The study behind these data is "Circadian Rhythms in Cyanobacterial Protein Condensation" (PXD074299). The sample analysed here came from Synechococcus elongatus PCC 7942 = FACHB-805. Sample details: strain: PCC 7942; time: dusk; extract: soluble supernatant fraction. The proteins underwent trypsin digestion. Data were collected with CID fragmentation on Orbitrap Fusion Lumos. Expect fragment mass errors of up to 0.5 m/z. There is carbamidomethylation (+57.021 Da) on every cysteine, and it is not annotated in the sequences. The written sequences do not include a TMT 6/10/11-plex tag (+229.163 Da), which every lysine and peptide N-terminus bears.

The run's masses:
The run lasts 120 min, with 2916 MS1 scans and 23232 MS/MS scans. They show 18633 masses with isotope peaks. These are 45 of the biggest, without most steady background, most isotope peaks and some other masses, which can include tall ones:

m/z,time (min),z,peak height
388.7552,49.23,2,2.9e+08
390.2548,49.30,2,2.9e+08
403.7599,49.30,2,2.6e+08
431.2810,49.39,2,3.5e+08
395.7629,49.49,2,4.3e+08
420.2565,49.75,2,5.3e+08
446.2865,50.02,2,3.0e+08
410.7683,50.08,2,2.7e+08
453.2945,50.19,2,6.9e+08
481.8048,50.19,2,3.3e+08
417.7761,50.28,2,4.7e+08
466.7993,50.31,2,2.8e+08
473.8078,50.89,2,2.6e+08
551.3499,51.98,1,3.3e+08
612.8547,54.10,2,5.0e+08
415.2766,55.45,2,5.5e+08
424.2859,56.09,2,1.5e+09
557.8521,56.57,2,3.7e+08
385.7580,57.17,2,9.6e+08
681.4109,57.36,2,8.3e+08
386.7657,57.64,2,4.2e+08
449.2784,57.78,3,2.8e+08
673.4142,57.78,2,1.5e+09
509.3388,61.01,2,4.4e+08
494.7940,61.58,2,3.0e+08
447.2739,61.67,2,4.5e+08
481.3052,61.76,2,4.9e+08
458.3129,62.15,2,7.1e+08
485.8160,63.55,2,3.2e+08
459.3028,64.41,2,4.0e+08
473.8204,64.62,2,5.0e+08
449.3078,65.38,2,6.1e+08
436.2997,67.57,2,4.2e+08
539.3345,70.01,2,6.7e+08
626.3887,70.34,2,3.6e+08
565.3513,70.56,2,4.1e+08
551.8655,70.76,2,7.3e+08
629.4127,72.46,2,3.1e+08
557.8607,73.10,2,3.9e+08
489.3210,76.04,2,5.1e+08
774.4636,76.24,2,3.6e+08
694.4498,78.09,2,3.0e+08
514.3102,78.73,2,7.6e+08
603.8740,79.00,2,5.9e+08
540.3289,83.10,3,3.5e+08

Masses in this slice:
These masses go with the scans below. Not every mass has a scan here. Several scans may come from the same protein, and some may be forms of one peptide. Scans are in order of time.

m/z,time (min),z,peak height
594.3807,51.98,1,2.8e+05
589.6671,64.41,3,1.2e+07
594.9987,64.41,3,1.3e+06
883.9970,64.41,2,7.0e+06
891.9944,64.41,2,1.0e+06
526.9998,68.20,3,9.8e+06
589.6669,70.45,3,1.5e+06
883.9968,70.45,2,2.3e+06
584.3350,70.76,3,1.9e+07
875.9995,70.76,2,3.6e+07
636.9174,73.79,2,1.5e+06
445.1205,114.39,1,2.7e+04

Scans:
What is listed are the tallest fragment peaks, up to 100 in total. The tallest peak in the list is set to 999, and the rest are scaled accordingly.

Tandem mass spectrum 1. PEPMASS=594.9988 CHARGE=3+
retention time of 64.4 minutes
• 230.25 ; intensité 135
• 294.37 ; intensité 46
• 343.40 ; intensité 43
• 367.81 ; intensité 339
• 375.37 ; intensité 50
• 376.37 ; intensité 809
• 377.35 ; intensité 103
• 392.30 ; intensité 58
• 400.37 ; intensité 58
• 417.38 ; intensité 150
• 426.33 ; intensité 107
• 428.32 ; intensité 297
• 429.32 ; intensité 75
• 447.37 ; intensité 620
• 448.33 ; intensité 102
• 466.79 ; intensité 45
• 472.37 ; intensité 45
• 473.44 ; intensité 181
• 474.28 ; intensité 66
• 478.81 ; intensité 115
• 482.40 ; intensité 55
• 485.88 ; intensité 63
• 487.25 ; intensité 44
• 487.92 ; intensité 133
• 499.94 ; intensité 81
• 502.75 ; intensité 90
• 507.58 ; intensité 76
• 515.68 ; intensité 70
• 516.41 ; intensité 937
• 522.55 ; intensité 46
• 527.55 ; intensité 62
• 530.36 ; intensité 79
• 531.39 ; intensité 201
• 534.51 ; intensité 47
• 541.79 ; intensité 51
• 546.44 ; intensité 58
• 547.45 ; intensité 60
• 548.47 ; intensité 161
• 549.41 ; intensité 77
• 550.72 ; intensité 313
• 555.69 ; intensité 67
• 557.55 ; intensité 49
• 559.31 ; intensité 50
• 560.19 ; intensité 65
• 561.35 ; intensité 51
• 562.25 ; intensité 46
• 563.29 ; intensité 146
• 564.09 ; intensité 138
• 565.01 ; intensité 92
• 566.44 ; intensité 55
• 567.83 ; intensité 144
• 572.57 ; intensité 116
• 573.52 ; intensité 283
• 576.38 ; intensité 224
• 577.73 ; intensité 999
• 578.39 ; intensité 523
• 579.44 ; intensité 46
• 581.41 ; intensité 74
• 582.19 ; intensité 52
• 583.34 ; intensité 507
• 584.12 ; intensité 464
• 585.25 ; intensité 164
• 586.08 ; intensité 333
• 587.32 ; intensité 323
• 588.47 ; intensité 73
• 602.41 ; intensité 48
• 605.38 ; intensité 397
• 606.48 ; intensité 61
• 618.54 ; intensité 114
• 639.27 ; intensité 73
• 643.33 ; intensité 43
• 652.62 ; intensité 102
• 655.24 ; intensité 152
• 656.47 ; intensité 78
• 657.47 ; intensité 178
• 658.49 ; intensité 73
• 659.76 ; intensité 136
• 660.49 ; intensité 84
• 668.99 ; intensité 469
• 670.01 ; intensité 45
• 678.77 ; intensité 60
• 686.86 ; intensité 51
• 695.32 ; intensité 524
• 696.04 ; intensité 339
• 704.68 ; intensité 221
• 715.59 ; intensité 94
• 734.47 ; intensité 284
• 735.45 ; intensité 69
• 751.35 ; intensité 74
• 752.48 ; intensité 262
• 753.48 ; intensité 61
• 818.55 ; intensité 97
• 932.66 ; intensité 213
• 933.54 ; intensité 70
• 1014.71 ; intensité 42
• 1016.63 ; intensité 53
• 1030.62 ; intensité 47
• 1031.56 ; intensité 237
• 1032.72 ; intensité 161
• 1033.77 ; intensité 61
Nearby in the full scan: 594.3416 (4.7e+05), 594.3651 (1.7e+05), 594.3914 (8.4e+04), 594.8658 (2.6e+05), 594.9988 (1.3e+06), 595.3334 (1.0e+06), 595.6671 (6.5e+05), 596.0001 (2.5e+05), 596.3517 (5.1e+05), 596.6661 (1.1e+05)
Peaks accounted for: b7²⁺ 516.41; y1 376.37; y2 447.37; b11-H2O²⁺ 695.32; b10²⁺ 668.99; y4 605.38; b2 428.32; y5-H2O 734.47; y5 752.48; b7 1031.56; b11²⁺ 704.68; b6 932.66; y3-NH3 531.39; y3 548.47; b7+i 1032.72; y6-H2O²⁺ 417.38; b9²⁺ 618.54; y6²⁺ 426.33; y1+i 377.35; y2+i 448.33; b5 818.55; y3-H2O 530.36; y3+i 549.41; b6+i 933.54; y5+i 753.48; y4+i 606.48; a2 400.37; b6²⁺ 466.79
Rank 1: VVP(+15.99)NYNVM(+15.99)GTAK
Chance of being right: 85%
Alternatives: none in contention

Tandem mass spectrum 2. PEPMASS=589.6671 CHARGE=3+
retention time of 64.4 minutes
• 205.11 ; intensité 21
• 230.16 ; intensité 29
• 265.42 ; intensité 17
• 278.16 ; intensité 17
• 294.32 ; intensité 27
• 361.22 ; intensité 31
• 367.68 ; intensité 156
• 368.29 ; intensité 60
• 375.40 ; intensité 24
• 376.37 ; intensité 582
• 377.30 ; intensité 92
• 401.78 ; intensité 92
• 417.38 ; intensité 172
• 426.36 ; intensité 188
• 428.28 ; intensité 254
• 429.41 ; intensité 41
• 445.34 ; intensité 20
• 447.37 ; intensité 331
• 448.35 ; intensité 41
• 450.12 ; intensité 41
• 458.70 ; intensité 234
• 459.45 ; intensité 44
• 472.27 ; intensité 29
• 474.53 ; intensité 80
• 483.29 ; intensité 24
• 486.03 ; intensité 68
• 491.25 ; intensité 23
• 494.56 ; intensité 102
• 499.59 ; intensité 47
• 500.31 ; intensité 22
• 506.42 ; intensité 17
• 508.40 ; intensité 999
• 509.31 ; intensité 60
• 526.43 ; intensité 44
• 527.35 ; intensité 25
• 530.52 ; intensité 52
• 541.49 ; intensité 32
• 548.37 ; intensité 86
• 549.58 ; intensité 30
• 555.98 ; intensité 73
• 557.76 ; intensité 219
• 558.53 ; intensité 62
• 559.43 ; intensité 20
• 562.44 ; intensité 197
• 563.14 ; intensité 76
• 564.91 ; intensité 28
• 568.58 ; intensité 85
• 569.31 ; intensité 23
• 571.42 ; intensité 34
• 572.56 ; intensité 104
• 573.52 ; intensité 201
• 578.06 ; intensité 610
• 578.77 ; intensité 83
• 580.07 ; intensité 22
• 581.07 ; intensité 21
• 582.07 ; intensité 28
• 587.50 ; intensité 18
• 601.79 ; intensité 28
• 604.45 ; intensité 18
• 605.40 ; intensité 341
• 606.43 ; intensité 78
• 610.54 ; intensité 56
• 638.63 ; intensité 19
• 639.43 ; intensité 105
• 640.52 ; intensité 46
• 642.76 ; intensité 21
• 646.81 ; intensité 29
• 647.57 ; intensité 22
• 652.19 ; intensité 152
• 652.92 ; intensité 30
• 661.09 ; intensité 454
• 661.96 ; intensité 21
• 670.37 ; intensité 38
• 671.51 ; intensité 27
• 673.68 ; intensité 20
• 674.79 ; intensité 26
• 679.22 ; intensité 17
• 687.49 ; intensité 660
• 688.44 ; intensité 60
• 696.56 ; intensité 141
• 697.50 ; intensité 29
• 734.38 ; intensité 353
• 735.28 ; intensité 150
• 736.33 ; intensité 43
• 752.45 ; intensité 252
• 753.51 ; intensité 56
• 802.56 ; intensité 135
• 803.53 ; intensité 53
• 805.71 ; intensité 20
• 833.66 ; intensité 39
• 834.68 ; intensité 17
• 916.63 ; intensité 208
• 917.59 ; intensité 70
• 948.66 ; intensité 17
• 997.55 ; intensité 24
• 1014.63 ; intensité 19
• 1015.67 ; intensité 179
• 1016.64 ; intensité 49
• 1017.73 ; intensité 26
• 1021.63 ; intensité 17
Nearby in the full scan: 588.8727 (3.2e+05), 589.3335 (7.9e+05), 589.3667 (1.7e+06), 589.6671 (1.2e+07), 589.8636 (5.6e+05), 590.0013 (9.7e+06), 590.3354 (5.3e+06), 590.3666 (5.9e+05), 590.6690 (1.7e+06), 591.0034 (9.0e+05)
Against scan 1, the neutral mass is about 16.00 Da lighter. Shared peaks include that scan's b2, y1, y2, y3, y4, y5 and y6²⁺. Shifted by that mass, divided by the ion's charge: that scan's b5 to 802.56, b6 to 916.63, b6²⁺ to 458.70, b7 to 1015.67, b7²⁺ to 508.40.
Peaks accounted for: b7²⁺ 508.40; b11-H2O²⁺ 687.49; y1 376.37; b10²⁺ 661.09; y4 605.40; y2 447.37; b2 428.28; y5 752.45; b6²⁺ 458.70; b6 916.63; y6²⁺ 426.36; b7 1015.67; y6-H2O²⁺ 417.38; b11²⁺ 696.56; b5 802.56; b4 639.43; y1+i 377.30; b5²⁺ 401.78; y3 548.37; y7-H2O²⁺ 474.53; y4+i 606.43; b6+i 917.59; y5+i 753.51; b5+i 803.53; b7+i 1016.64; b4+i 640.52; y2+i 448.35; y10²⁺ 670.37; y8²⁺ 564.91; y7²⁺ 483.29
Rank 1: VVPNYNVM(+15.99)GTAK
Chance of being right: 99%
Alternatives: none in contention

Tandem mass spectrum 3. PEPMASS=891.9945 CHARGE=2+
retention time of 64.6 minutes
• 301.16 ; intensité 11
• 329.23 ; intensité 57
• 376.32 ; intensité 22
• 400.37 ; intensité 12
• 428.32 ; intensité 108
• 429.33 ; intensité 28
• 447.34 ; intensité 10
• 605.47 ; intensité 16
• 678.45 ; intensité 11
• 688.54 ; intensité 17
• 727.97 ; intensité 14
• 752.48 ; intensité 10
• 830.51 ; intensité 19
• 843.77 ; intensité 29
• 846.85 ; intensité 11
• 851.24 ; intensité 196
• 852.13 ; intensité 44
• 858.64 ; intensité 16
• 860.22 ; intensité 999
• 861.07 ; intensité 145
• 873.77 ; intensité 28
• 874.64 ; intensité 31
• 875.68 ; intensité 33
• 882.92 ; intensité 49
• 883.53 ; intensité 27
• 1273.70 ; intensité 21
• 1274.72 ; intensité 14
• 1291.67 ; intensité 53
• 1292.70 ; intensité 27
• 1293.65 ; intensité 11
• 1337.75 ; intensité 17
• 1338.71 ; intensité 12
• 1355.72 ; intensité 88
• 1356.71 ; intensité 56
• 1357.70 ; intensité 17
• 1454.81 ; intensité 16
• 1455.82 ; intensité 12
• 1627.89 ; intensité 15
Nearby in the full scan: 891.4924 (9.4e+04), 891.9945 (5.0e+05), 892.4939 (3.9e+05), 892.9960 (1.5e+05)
The same neutral mass as scan 1, at another charge and at about the same time. The peaks in common include scan 1's b2, y1, y2, y4 and y5.
Peaks accounted for: b2 428.32; y10 1355.72; b1 329.23; y10+i 1356.71; precursor-H2O²⁺ 882.92; y1 376.32; y4 605.47; a2 400.37; y2 447.34; y5 752.48
Rank 1: VVP(+15.99)NYNVM(+15.99)GTAK
Chance of being right: 70%
Alternatives: none in contention

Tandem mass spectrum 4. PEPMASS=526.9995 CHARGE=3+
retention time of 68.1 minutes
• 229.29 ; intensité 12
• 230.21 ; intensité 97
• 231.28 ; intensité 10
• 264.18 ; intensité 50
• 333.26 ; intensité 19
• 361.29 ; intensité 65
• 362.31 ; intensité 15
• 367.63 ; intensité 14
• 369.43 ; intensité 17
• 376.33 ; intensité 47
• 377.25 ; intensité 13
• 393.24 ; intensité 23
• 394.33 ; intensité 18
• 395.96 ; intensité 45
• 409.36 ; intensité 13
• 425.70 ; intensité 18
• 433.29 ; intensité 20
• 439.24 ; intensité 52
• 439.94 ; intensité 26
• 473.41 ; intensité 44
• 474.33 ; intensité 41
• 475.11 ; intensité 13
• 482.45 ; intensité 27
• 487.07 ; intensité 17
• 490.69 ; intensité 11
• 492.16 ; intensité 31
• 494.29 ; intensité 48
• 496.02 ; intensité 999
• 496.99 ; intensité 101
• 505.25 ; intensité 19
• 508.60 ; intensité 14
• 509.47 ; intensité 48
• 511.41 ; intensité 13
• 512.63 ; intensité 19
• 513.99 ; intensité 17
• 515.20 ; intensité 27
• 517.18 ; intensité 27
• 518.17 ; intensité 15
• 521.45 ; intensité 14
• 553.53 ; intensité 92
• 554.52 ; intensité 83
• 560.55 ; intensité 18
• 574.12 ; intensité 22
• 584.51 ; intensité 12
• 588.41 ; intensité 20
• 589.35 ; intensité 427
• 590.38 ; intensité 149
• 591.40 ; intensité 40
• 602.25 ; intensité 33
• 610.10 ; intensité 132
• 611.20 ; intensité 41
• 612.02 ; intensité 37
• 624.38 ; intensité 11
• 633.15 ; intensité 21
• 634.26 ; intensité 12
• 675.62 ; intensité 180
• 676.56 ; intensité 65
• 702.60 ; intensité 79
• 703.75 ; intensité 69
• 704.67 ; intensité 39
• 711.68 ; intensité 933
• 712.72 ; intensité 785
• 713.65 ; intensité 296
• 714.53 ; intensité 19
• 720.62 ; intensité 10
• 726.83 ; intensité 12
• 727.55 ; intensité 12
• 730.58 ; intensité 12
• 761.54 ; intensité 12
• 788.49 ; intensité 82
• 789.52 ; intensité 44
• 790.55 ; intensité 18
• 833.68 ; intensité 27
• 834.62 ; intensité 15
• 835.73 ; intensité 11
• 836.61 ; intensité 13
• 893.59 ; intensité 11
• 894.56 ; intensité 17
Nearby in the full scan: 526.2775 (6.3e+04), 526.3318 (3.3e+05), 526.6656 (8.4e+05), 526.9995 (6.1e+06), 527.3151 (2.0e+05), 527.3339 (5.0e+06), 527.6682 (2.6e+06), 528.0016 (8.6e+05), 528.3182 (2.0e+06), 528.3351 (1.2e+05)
Peaks accounted for: y5²⁺ 496.02; b3 589.35; b3+i 590.38; y7²⁺ 610.10; y6²⁺ 553.53; b4 702.60; b1 361.29; y1 376.33; b1+i 362.31; y1+i 377.25
Rank 1: MLDLSGKK
Chance of being right: 99%
Alternatives: none in contention

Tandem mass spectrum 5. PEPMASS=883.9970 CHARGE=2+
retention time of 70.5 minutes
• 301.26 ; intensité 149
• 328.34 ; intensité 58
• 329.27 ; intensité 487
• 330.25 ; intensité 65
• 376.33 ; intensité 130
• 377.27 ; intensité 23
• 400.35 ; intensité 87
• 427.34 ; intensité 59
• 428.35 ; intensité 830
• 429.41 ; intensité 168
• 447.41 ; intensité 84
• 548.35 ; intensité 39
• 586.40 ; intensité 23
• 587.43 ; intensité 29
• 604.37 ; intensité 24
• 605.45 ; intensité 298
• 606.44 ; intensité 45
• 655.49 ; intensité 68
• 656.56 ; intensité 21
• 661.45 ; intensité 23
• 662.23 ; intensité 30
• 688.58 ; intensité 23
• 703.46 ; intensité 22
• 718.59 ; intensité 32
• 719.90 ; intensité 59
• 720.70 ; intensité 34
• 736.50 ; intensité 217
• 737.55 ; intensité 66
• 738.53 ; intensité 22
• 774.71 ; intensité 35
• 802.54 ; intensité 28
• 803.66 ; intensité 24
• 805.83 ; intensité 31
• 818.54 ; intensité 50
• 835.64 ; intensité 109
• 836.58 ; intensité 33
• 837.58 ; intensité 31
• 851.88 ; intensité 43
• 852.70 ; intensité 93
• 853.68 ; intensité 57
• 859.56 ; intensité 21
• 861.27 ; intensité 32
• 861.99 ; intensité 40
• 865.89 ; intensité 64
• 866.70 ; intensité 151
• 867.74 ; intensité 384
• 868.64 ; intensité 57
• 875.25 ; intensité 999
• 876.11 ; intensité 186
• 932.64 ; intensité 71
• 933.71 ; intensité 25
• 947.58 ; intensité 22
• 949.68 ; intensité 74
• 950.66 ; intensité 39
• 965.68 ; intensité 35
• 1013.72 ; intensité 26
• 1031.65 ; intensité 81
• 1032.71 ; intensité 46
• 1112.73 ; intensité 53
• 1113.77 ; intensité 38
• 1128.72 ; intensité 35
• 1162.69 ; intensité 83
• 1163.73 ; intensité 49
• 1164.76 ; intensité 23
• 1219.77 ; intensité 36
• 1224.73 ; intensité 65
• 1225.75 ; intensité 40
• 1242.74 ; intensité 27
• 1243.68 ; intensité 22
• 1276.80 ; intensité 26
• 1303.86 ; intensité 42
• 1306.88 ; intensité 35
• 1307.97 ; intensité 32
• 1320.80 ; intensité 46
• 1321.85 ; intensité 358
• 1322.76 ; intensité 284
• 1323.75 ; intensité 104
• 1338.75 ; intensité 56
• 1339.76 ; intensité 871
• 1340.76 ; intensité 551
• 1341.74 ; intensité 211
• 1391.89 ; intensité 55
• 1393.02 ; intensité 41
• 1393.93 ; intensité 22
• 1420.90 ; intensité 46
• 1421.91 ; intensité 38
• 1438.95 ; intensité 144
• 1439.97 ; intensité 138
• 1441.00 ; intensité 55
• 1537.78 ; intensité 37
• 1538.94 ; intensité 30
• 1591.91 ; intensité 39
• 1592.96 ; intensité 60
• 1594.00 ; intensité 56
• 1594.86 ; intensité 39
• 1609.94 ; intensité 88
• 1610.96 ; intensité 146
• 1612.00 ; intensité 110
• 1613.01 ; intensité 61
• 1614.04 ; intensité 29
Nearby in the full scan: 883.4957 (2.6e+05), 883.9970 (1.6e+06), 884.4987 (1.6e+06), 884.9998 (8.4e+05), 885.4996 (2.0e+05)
Same neutral mass as scan 2, in a different charge state, but 6 min later. A modification may sit on another residue here, which would move the fragments between the two sites. Shared peaks include that scan's b2, y1, y2, y3 and y4.
Peaks accounted for: precursor-H2O²⁺ 875.25; y10 1339.76; b2 428.35; y10+i 1340.76; b1 329.27; y4 605.45; y5 736.50; a1 301.26; y11 1438.95; y11+i 1439.97; y1 376.33; y6 835.64; a2 400.35; y2 447.41; b8 1162.69; b7 1031.65; y7 949.68; b4 655.49; y5+i 737.55; y11²⁺ 719.90; b11 1391.89; y8 1112.73; b8+i 1163.73; b7+i 1032.71; y11-H2O 1420.90; b10 1320.80; y4+i 606.44; b11+i 1393.02; y7+i 950.66; y3 548.35; y11-H2O+i 1421.91; y8+i 1113.77; b9 1219.77; y6+i 836.58; y4-H2O 587.43; b7-H2O 1013.72; y1+i 377.27; b4+i 656.56
Rank 1: VVP(+15.99)NYNVMGTAK
Chance of being right: 99%
Alternatives: none in contention

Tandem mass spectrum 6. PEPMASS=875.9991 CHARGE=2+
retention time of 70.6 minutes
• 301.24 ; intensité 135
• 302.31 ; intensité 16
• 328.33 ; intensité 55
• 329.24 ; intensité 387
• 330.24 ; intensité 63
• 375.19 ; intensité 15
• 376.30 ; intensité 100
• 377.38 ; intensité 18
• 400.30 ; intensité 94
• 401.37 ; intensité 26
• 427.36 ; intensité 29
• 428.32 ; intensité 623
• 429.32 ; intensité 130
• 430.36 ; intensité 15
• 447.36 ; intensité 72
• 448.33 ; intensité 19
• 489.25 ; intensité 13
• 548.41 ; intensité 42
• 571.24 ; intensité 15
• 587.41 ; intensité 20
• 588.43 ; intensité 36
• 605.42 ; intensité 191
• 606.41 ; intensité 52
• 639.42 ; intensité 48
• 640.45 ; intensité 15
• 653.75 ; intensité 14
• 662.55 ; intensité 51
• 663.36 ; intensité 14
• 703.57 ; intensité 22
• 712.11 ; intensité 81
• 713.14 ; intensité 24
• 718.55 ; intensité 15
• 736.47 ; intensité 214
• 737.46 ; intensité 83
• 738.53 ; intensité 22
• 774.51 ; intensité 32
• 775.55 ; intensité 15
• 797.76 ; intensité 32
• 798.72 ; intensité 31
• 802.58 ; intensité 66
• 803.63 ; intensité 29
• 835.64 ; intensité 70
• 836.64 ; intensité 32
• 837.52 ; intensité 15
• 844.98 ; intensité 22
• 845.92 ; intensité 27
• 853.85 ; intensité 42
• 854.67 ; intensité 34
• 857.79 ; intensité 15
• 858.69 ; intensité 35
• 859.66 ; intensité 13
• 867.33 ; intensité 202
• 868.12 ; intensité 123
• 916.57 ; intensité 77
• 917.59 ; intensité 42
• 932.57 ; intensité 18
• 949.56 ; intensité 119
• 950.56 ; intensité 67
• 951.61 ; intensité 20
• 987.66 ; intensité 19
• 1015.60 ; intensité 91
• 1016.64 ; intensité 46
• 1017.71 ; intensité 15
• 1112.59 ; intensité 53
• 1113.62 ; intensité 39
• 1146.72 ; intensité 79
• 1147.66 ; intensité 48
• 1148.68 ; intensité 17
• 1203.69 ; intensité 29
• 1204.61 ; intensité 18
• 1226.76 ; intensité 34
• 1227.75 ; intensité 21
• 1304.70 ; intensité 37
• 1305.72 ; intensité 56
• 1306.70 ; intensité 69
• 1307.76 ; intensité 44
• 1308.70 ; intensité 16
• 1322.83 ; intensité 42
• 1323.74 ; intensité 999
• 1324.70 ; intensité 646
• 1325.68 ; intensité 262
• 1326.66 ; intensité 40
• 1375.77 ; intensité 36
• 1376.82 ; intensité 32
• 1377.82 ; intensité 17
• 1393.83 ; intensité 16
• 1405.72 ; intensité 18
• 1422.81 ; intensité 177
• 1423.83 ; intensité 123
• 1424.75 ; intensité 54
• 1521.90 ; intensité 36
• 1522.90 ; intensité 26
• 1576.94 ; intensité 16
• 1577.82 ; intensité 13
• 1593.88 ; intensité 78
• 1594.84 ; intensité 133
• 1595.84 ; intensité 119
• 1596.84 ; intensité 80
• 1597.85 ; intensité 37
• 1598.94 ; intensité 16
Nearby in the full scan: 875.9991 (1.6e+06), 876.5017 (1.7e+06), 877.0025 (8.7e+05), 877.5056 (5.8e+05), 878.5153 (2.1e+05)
Against scan 5, the neutral mass is about 16.00 Da lighter. Shared peaks include that scan's y1, y2, y3, y4, y5, y6, y7 and y8. Shifted by that mass: that scan's b4 to 639.42, b7 to 1015.60, b8 to 1146.72, b9 to 1203.69, b10 to 1304.70.
Peaks accounted for: y10 1323.74; y10+i 1324.70; b2 428.32; b1 329.24; y5 736.47; precursor-H2O²⁺ 867.33; y4 605.42; y11 1422.81; a1 301.24; y11+i 1423.83; y7 949.56; y1 376.30; a2 400.30; b7 1015.60; y5+i 737.46; y11²⁺ 712.11; b8 1146.72; b6 916.57; y2 447.36; y6 835.64; y10-NH3 1306.70; y7+i 950.56; b5 802.58; y10-H2O 1305.72; y8 1112.59; y4+i 606.41; y10²⁺ 662.55; b8+i 1147.66; b4 639.42; b7+i 1016.64; y10-NH3+i 1307.76; b6+i 917.59; y3 548.41; y8+i 1113.62; b10 1304.70; y4-NH3 588.43; b11 1375.77; y9 1226.76; b11+i 1376.82; a5 774.51; y6+i 836.64; b9 1203.69; b5+i 803.63; y9+i 1227.75; y2+i 448.33; y1+i 377.38; b9+i 1204.61; b4+i 640.45
Rank 1: VVPNYNVMGTAK
Chance of being right: 99%
Alternatives: none in contention

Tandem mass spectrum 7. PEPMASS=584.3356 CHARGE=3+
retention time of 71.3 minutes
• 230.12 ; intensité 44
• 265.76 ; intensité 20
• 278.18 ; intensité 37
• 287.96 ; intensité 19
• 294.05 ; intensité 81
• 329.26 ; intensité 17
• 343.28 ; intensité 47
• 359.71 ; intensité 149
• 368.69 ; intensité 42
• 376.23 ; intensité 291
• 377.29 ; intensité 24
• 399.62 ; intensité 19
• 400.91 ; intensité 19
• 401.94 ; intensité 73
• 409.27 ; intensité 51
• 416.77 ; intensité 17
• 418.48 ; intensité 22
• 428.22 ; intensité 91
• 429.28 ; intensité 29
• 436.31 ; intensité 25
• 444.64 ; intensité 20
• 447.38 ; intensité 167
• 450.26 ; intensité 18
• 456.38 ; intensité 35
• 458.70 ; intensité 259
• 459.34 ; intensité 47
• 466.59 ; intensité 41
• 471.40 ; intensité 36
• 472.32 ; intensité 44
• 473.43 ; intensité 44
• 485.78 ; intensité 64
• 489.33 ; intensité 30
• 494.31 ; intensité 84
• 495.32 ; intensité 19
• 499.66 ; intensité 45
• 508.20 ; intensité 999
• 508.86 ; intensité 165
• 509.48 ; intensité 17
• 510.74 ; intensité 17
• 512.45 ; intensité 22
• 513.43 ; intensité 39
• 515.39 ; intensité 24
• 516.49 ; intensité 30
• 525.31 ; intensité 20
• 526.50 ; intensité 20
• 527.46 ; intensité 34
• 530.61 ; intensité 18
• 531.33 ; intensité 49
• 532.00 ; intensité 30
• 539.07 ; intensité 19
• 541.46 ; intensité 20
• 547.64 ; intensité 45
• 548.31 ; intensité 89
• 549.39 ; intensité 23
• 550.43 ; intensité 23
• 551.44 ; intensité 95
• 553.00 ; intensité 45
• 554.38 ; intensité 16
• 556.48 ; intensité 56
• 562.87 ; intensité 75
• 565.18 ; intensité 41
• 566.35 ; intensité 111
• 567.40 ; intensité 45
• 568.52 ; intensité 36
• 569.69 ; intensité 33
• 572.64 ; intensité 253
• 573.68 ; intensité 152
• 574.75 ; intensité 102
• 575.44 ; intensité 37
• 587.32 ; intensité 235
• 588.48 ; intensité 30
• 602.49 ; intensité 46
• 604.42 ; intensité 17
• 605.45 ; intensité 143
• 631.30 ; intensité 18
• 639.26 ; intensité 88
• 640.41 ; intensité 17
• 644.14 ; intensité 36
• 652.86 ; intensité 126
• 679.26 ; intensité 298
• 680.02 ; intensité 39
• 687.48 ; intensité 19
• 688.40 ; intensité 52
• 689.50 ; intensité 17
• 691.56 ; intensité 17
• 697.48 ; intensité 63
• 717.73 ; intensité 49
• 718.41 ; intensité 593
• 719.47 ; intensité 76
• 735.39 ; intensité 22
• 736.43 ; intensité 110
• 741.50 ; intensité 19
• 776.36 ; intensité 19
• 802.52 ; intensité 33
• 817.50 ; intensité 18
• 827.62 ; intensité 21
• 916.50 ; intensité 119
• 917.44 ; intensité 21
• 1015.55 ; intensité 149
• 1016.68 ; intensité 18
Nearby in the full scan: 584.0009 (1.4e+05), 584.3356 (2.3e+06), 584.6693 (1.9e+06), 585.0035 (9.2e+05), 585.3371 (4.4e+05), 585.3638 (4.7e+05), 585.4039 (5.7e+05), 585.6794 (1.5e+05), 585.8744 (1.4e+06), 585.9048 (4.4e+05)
Same neutral mass as scan 6, at another charge. The peaks in common include that scan's b5, b6, b7, y1, y2, y3, y4 and y5.
Peaks accounted for: b7²⁺ 508.20; y5-H2O 718.41; b11-H2O²⁺ 679.26; y1 376.23; b6²⁺ 458.70; y4-H2O 587.32; y2 447.38; b7 1015.55; y4 605.45; b10²⁺ 652.86; b6 916.50; y5 736.43; b2 428.22; y3 548.31; b4 639.26; y3-NH3 531.33; b5 802.52; y4-H2O+i 588.48; y1+i 377.29; y3+i 549.39; b6+i 917.44; b3 525.31; b7+i 1016.68; b4+i 640.41
Rank 1: VVPNYNVMGTAK
Chance of being right: 99%
Alternatives: none in contention

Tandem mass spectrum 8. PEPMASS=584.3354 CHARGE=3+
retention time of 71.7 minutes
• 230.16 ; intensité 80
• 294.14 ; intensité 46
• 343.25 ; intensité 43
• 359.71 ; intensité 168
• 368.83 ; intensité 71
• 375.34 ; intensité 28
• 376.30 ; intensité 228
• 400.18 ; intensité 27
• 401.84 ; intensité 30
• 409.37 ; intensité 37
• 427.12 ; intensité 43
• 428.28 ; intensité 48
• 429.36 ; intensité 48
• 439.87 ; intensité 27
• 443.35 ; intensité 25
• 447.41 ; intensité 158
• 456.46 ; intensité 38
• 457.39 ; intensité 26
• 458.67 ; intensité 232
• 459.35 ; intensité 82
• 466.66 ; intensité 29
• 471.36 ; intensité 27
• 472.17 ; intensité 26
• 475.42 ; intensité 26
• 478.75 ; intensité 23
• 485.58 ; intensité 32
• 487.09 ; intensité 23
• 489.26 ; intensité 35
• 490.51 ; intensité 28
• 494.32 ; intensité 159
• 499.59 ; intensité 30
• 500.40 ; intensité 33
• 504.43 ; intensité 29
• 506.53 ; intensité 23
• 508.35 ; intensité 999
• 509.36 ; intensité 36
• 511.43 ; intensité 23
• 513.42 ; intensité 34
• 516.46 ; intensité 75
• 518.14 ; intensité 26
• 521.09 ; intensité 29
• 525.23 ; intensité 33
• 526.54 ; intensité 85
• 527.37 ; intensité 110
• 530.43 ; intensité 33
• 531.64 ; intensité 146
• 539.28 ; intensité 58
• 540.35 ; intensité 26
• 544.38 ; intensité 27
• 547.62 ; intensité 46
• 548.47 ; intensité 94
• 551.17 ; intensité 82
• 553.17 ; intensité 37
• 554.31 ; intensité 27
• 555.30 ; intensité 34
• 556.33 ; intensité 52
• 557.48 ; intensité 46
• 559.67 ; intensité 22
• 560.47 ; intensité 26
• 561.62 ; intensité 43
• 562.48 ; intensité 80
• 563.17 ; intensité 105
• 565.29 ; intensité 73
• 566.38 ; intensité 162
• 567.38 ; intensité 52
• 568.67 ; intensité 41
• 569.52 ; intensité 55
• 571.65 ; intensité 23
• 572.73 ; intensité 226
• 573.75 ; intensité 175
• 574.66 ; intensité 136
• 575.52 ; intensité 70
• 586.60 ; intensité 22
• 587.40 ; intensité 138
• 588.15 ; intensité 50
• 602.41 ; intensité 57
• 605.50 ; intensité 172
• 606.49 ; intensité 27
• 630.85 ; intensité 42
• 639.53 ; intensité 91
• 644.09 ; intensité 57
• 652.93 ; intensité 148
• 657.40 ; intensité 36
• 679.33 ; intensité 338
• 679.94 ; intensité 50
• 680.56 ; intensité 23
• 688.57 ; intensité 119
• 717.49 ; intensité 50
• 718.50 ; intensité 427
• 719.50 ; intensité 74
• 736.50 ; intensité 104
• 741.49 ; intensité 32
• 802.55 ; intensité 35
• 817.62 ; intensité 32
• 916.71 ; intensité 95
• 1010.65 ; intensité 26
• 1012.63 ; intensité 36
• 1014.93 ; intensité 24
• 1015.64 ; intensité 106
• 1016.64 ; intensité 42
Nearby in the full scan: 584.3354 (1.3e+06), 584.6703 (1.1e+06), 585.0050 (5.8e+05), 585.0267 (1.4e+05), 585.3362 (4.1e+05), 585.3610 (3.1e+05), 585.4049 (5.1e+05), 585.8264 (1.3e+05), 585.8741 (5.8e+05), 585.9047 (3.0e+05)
The same precursor as scan 7 and at about the same time. The peaks in common include scan 7's b7, b7²⁺, b10²⁺, y1, y2, y3, y4 and y5.
Peaks accounted for: b7²⁺ 508.35; y5-H2O 718.50; b11-H2O²⁺ 679.33; y1 376.30; y4 605.50; y2 447.41; b10²⁺ 652.93; y4-H2O 587.40; b11²⁺ 688.57; b7 1015.64; y5 736.50; b6 916.71; y3 548.47; b4 639.53; b7+i 1016.64; b5 802.55; y3-H2O 530.43; y4+i 606.49
Rank 1: VVPNYNVMGTAK
Chance of being right: 99%
Alternatives: none in contention

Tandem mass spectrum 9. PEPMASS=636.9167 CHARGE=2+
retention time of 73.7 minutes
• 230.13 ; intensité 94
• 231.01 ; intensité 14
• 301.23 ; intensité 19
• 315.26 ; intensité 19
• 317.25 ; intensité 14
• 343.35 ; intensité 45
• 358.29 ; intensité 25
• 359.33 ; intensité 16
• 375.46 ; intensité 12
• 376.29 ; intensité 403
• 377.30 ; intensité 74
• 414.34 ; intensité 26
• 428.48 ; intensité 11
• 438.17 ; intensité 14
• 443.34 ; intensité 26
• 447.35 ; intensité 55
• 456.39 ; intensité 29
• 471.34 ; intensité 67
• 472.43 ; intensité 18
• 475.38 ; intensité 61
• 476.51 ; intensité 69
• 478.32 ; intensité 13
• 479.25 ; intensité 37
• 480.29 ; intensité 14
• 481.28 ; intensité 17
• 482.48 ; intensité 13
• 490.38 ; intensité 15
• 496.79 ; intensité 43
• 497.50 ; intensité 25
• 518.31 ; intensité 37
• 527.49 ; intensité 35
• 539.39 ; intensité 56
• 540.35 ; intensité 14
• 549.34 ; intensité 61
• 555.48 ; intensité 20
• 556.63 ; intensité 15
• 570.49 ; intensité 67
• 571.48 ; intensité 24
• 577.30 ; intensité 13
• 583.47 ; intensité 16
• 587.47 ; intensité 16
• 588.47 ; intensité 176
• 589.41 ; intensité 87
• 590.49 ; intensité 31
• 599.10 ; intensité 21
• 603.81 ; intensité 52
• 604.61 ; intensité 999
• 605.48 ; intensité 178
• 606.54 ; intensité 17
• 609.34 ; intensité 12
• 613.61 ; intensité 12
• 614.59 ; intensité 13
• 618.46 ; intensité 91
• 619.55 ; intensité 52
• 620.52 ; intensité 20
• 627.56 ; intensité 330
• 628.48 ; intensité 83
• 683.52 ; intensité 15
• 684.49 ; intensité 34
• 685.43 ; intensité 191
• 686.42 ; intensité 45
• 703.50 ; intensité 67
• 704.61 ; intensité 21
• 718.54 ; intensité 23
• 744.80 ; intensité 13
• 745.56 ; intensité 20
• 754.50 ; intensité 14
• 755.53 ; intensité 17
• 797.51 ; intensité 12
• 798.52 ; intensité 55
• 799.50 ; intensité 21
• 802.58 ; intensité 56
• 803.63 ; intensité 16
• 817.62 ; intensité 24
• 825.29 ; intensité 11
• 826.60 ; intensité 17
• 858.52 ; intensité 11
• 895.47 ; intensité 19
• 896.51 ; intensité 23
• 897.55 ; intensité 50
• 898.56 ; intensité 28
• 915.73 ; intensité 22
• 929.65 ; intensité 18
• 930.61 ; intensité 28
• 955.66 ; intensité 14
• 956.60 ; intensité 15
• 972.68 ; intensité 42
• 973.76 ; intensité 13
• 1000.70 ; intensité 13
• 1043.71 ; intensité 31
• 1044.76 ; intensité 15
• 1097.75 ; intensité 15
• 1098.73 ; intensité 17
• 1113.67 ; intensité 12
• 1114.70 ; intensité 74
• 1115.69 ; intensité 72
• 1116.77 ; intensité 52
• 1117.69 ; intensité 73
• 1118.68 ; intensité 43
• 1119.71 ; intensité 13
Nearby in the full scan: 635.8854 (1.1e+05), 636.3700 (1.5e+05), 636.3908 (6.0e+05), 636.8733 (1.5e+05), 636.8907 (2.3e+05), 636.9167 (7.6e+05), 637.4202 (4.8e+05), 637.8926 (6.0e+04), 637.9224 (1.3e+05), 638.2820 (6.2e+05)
Peaks accounted for: y1 376.29; precursor-H2O²⁺ 627.56; b5 685.43; y3 588.47; y3+i 589.41; y1+i 377.30; b3 471.34; y4 703.50; y2 475.38; y5 802.58; b6 798.52; b7 897.55; y7 972.68; a3 443.34; y6 915.73; y4+i 704.61; b6+i 799.50; b3+i 472.43; y5+i 803.63; y7+i 973.76
Rank 1: AGLVDIVK
Chance of being right: 99%
Alternatives: none in contention

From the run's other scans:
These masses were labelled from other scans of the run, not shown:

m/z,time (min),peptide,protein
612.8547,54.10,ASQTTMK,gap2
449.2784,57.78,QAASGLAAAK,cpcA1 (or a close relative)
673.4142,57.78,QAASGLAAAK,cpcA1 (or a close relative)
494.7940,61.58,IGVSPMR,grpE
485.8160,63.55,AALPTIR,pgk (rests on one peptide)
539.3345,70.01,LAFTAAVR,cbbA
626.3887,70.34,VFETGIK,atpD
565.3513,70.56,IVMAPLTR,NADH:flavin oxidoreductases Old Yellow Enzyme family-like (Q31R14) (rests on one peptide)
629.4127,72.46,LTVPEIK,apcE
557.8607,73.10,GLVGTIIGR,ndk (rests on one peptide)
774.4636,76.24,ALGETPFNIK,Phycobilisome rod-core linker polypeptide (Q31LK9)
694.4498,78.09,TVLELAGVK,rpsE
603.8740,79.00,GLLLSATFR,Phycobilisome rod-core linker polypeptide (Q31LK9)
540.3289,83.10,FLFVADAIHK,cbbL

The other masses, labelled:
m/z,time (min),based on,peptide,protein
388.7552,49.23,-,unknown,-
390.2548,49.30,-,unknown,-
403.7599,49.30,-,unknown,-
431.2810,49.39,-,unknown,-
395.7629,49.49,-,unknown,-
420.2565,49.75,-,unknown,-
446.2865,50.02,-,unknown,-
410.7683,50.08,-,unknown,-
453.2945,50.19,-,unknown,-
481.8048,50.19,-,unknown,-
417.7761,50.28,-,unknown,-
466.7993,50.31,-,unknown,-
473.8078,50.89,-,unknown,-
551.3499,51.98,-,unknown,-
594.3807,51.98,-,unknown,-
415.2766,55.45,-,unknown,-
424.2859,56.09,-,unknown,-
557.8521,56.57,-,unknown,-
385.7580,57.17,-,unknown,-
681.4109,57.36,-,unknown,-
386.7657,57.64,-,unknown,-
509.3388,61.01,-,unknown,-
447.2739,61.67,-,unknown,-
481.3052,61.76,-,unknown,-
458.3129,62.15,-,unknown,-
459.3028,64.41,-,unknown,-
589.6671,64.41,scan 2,VVPNYNVM(+15.99)GTAK,Enoyl-[acyl-carrier-protein] reductase [NADH] (Q31S11)
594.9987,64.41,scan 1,VVP(+15.99)NYNVM(+15.99)GTAK,Enoyl-[acyl-carrier-protein] reductase [NADH] (Q31S11)
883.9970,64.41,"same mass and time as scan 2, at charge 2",VVPNYNVM(+15.99)GTAK,Enoyl-[acyl-carrier-protein] reductase [NADH] (Q31S11)
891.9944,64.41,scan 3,VVP(+15.99)NYNVM(+15.99)GTAK (uncertain),"Enoyl-[acyl-carrier-protein] reductase [NADH] (Q31S11), if the peptide is right"
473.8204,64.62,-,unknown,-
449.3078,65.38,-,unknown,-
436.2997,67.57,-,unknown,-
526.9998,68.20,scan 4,MLDLSGKK,Enoyl-[acyl-carrier-protein] reductase [NADH] (Q31S11)
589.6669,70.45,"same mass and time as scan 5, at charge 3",VVP(+15.99)NYNVMGTAK,Enoyl-[acyl-carrier-protein] reductase [NADH] (Q31S11)
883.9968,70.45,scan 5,VVP(+15.99)NYNVMGTAK,Enoyl-[acyl-carrier-protein] reductase [NADH] (Q31S11)
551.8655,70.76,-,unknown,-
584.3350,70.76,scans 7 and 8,VVPNYNVMGTAK,Enoyl-[acyl-carrier-protein] reductase [NADH] (Q31S11)
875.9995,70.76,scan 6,VVPNYNVMGTAK,Enoyl-[acyl-carrier-protein] reductase [NADH] (Q31S11)
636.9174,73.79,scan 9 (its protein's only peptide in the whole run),AGLVDIVK,Ca(2+)/H(+) antiporter (Q31SB4) (rests on one peptide)
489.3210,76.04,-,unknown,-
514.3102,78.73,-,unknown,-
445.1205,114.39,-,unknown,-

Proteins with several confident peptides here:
- Scans 1, 2, 4, 5, 6, 7 and 8: 2 peptides of Enoyl-[acyl-carrier-protein] reductase [NADH] (Synpcc7942_0126, Q31S11). These scans cover residues 1-8 and 154-165 of its 258 residues. Scan 3 may belong here too.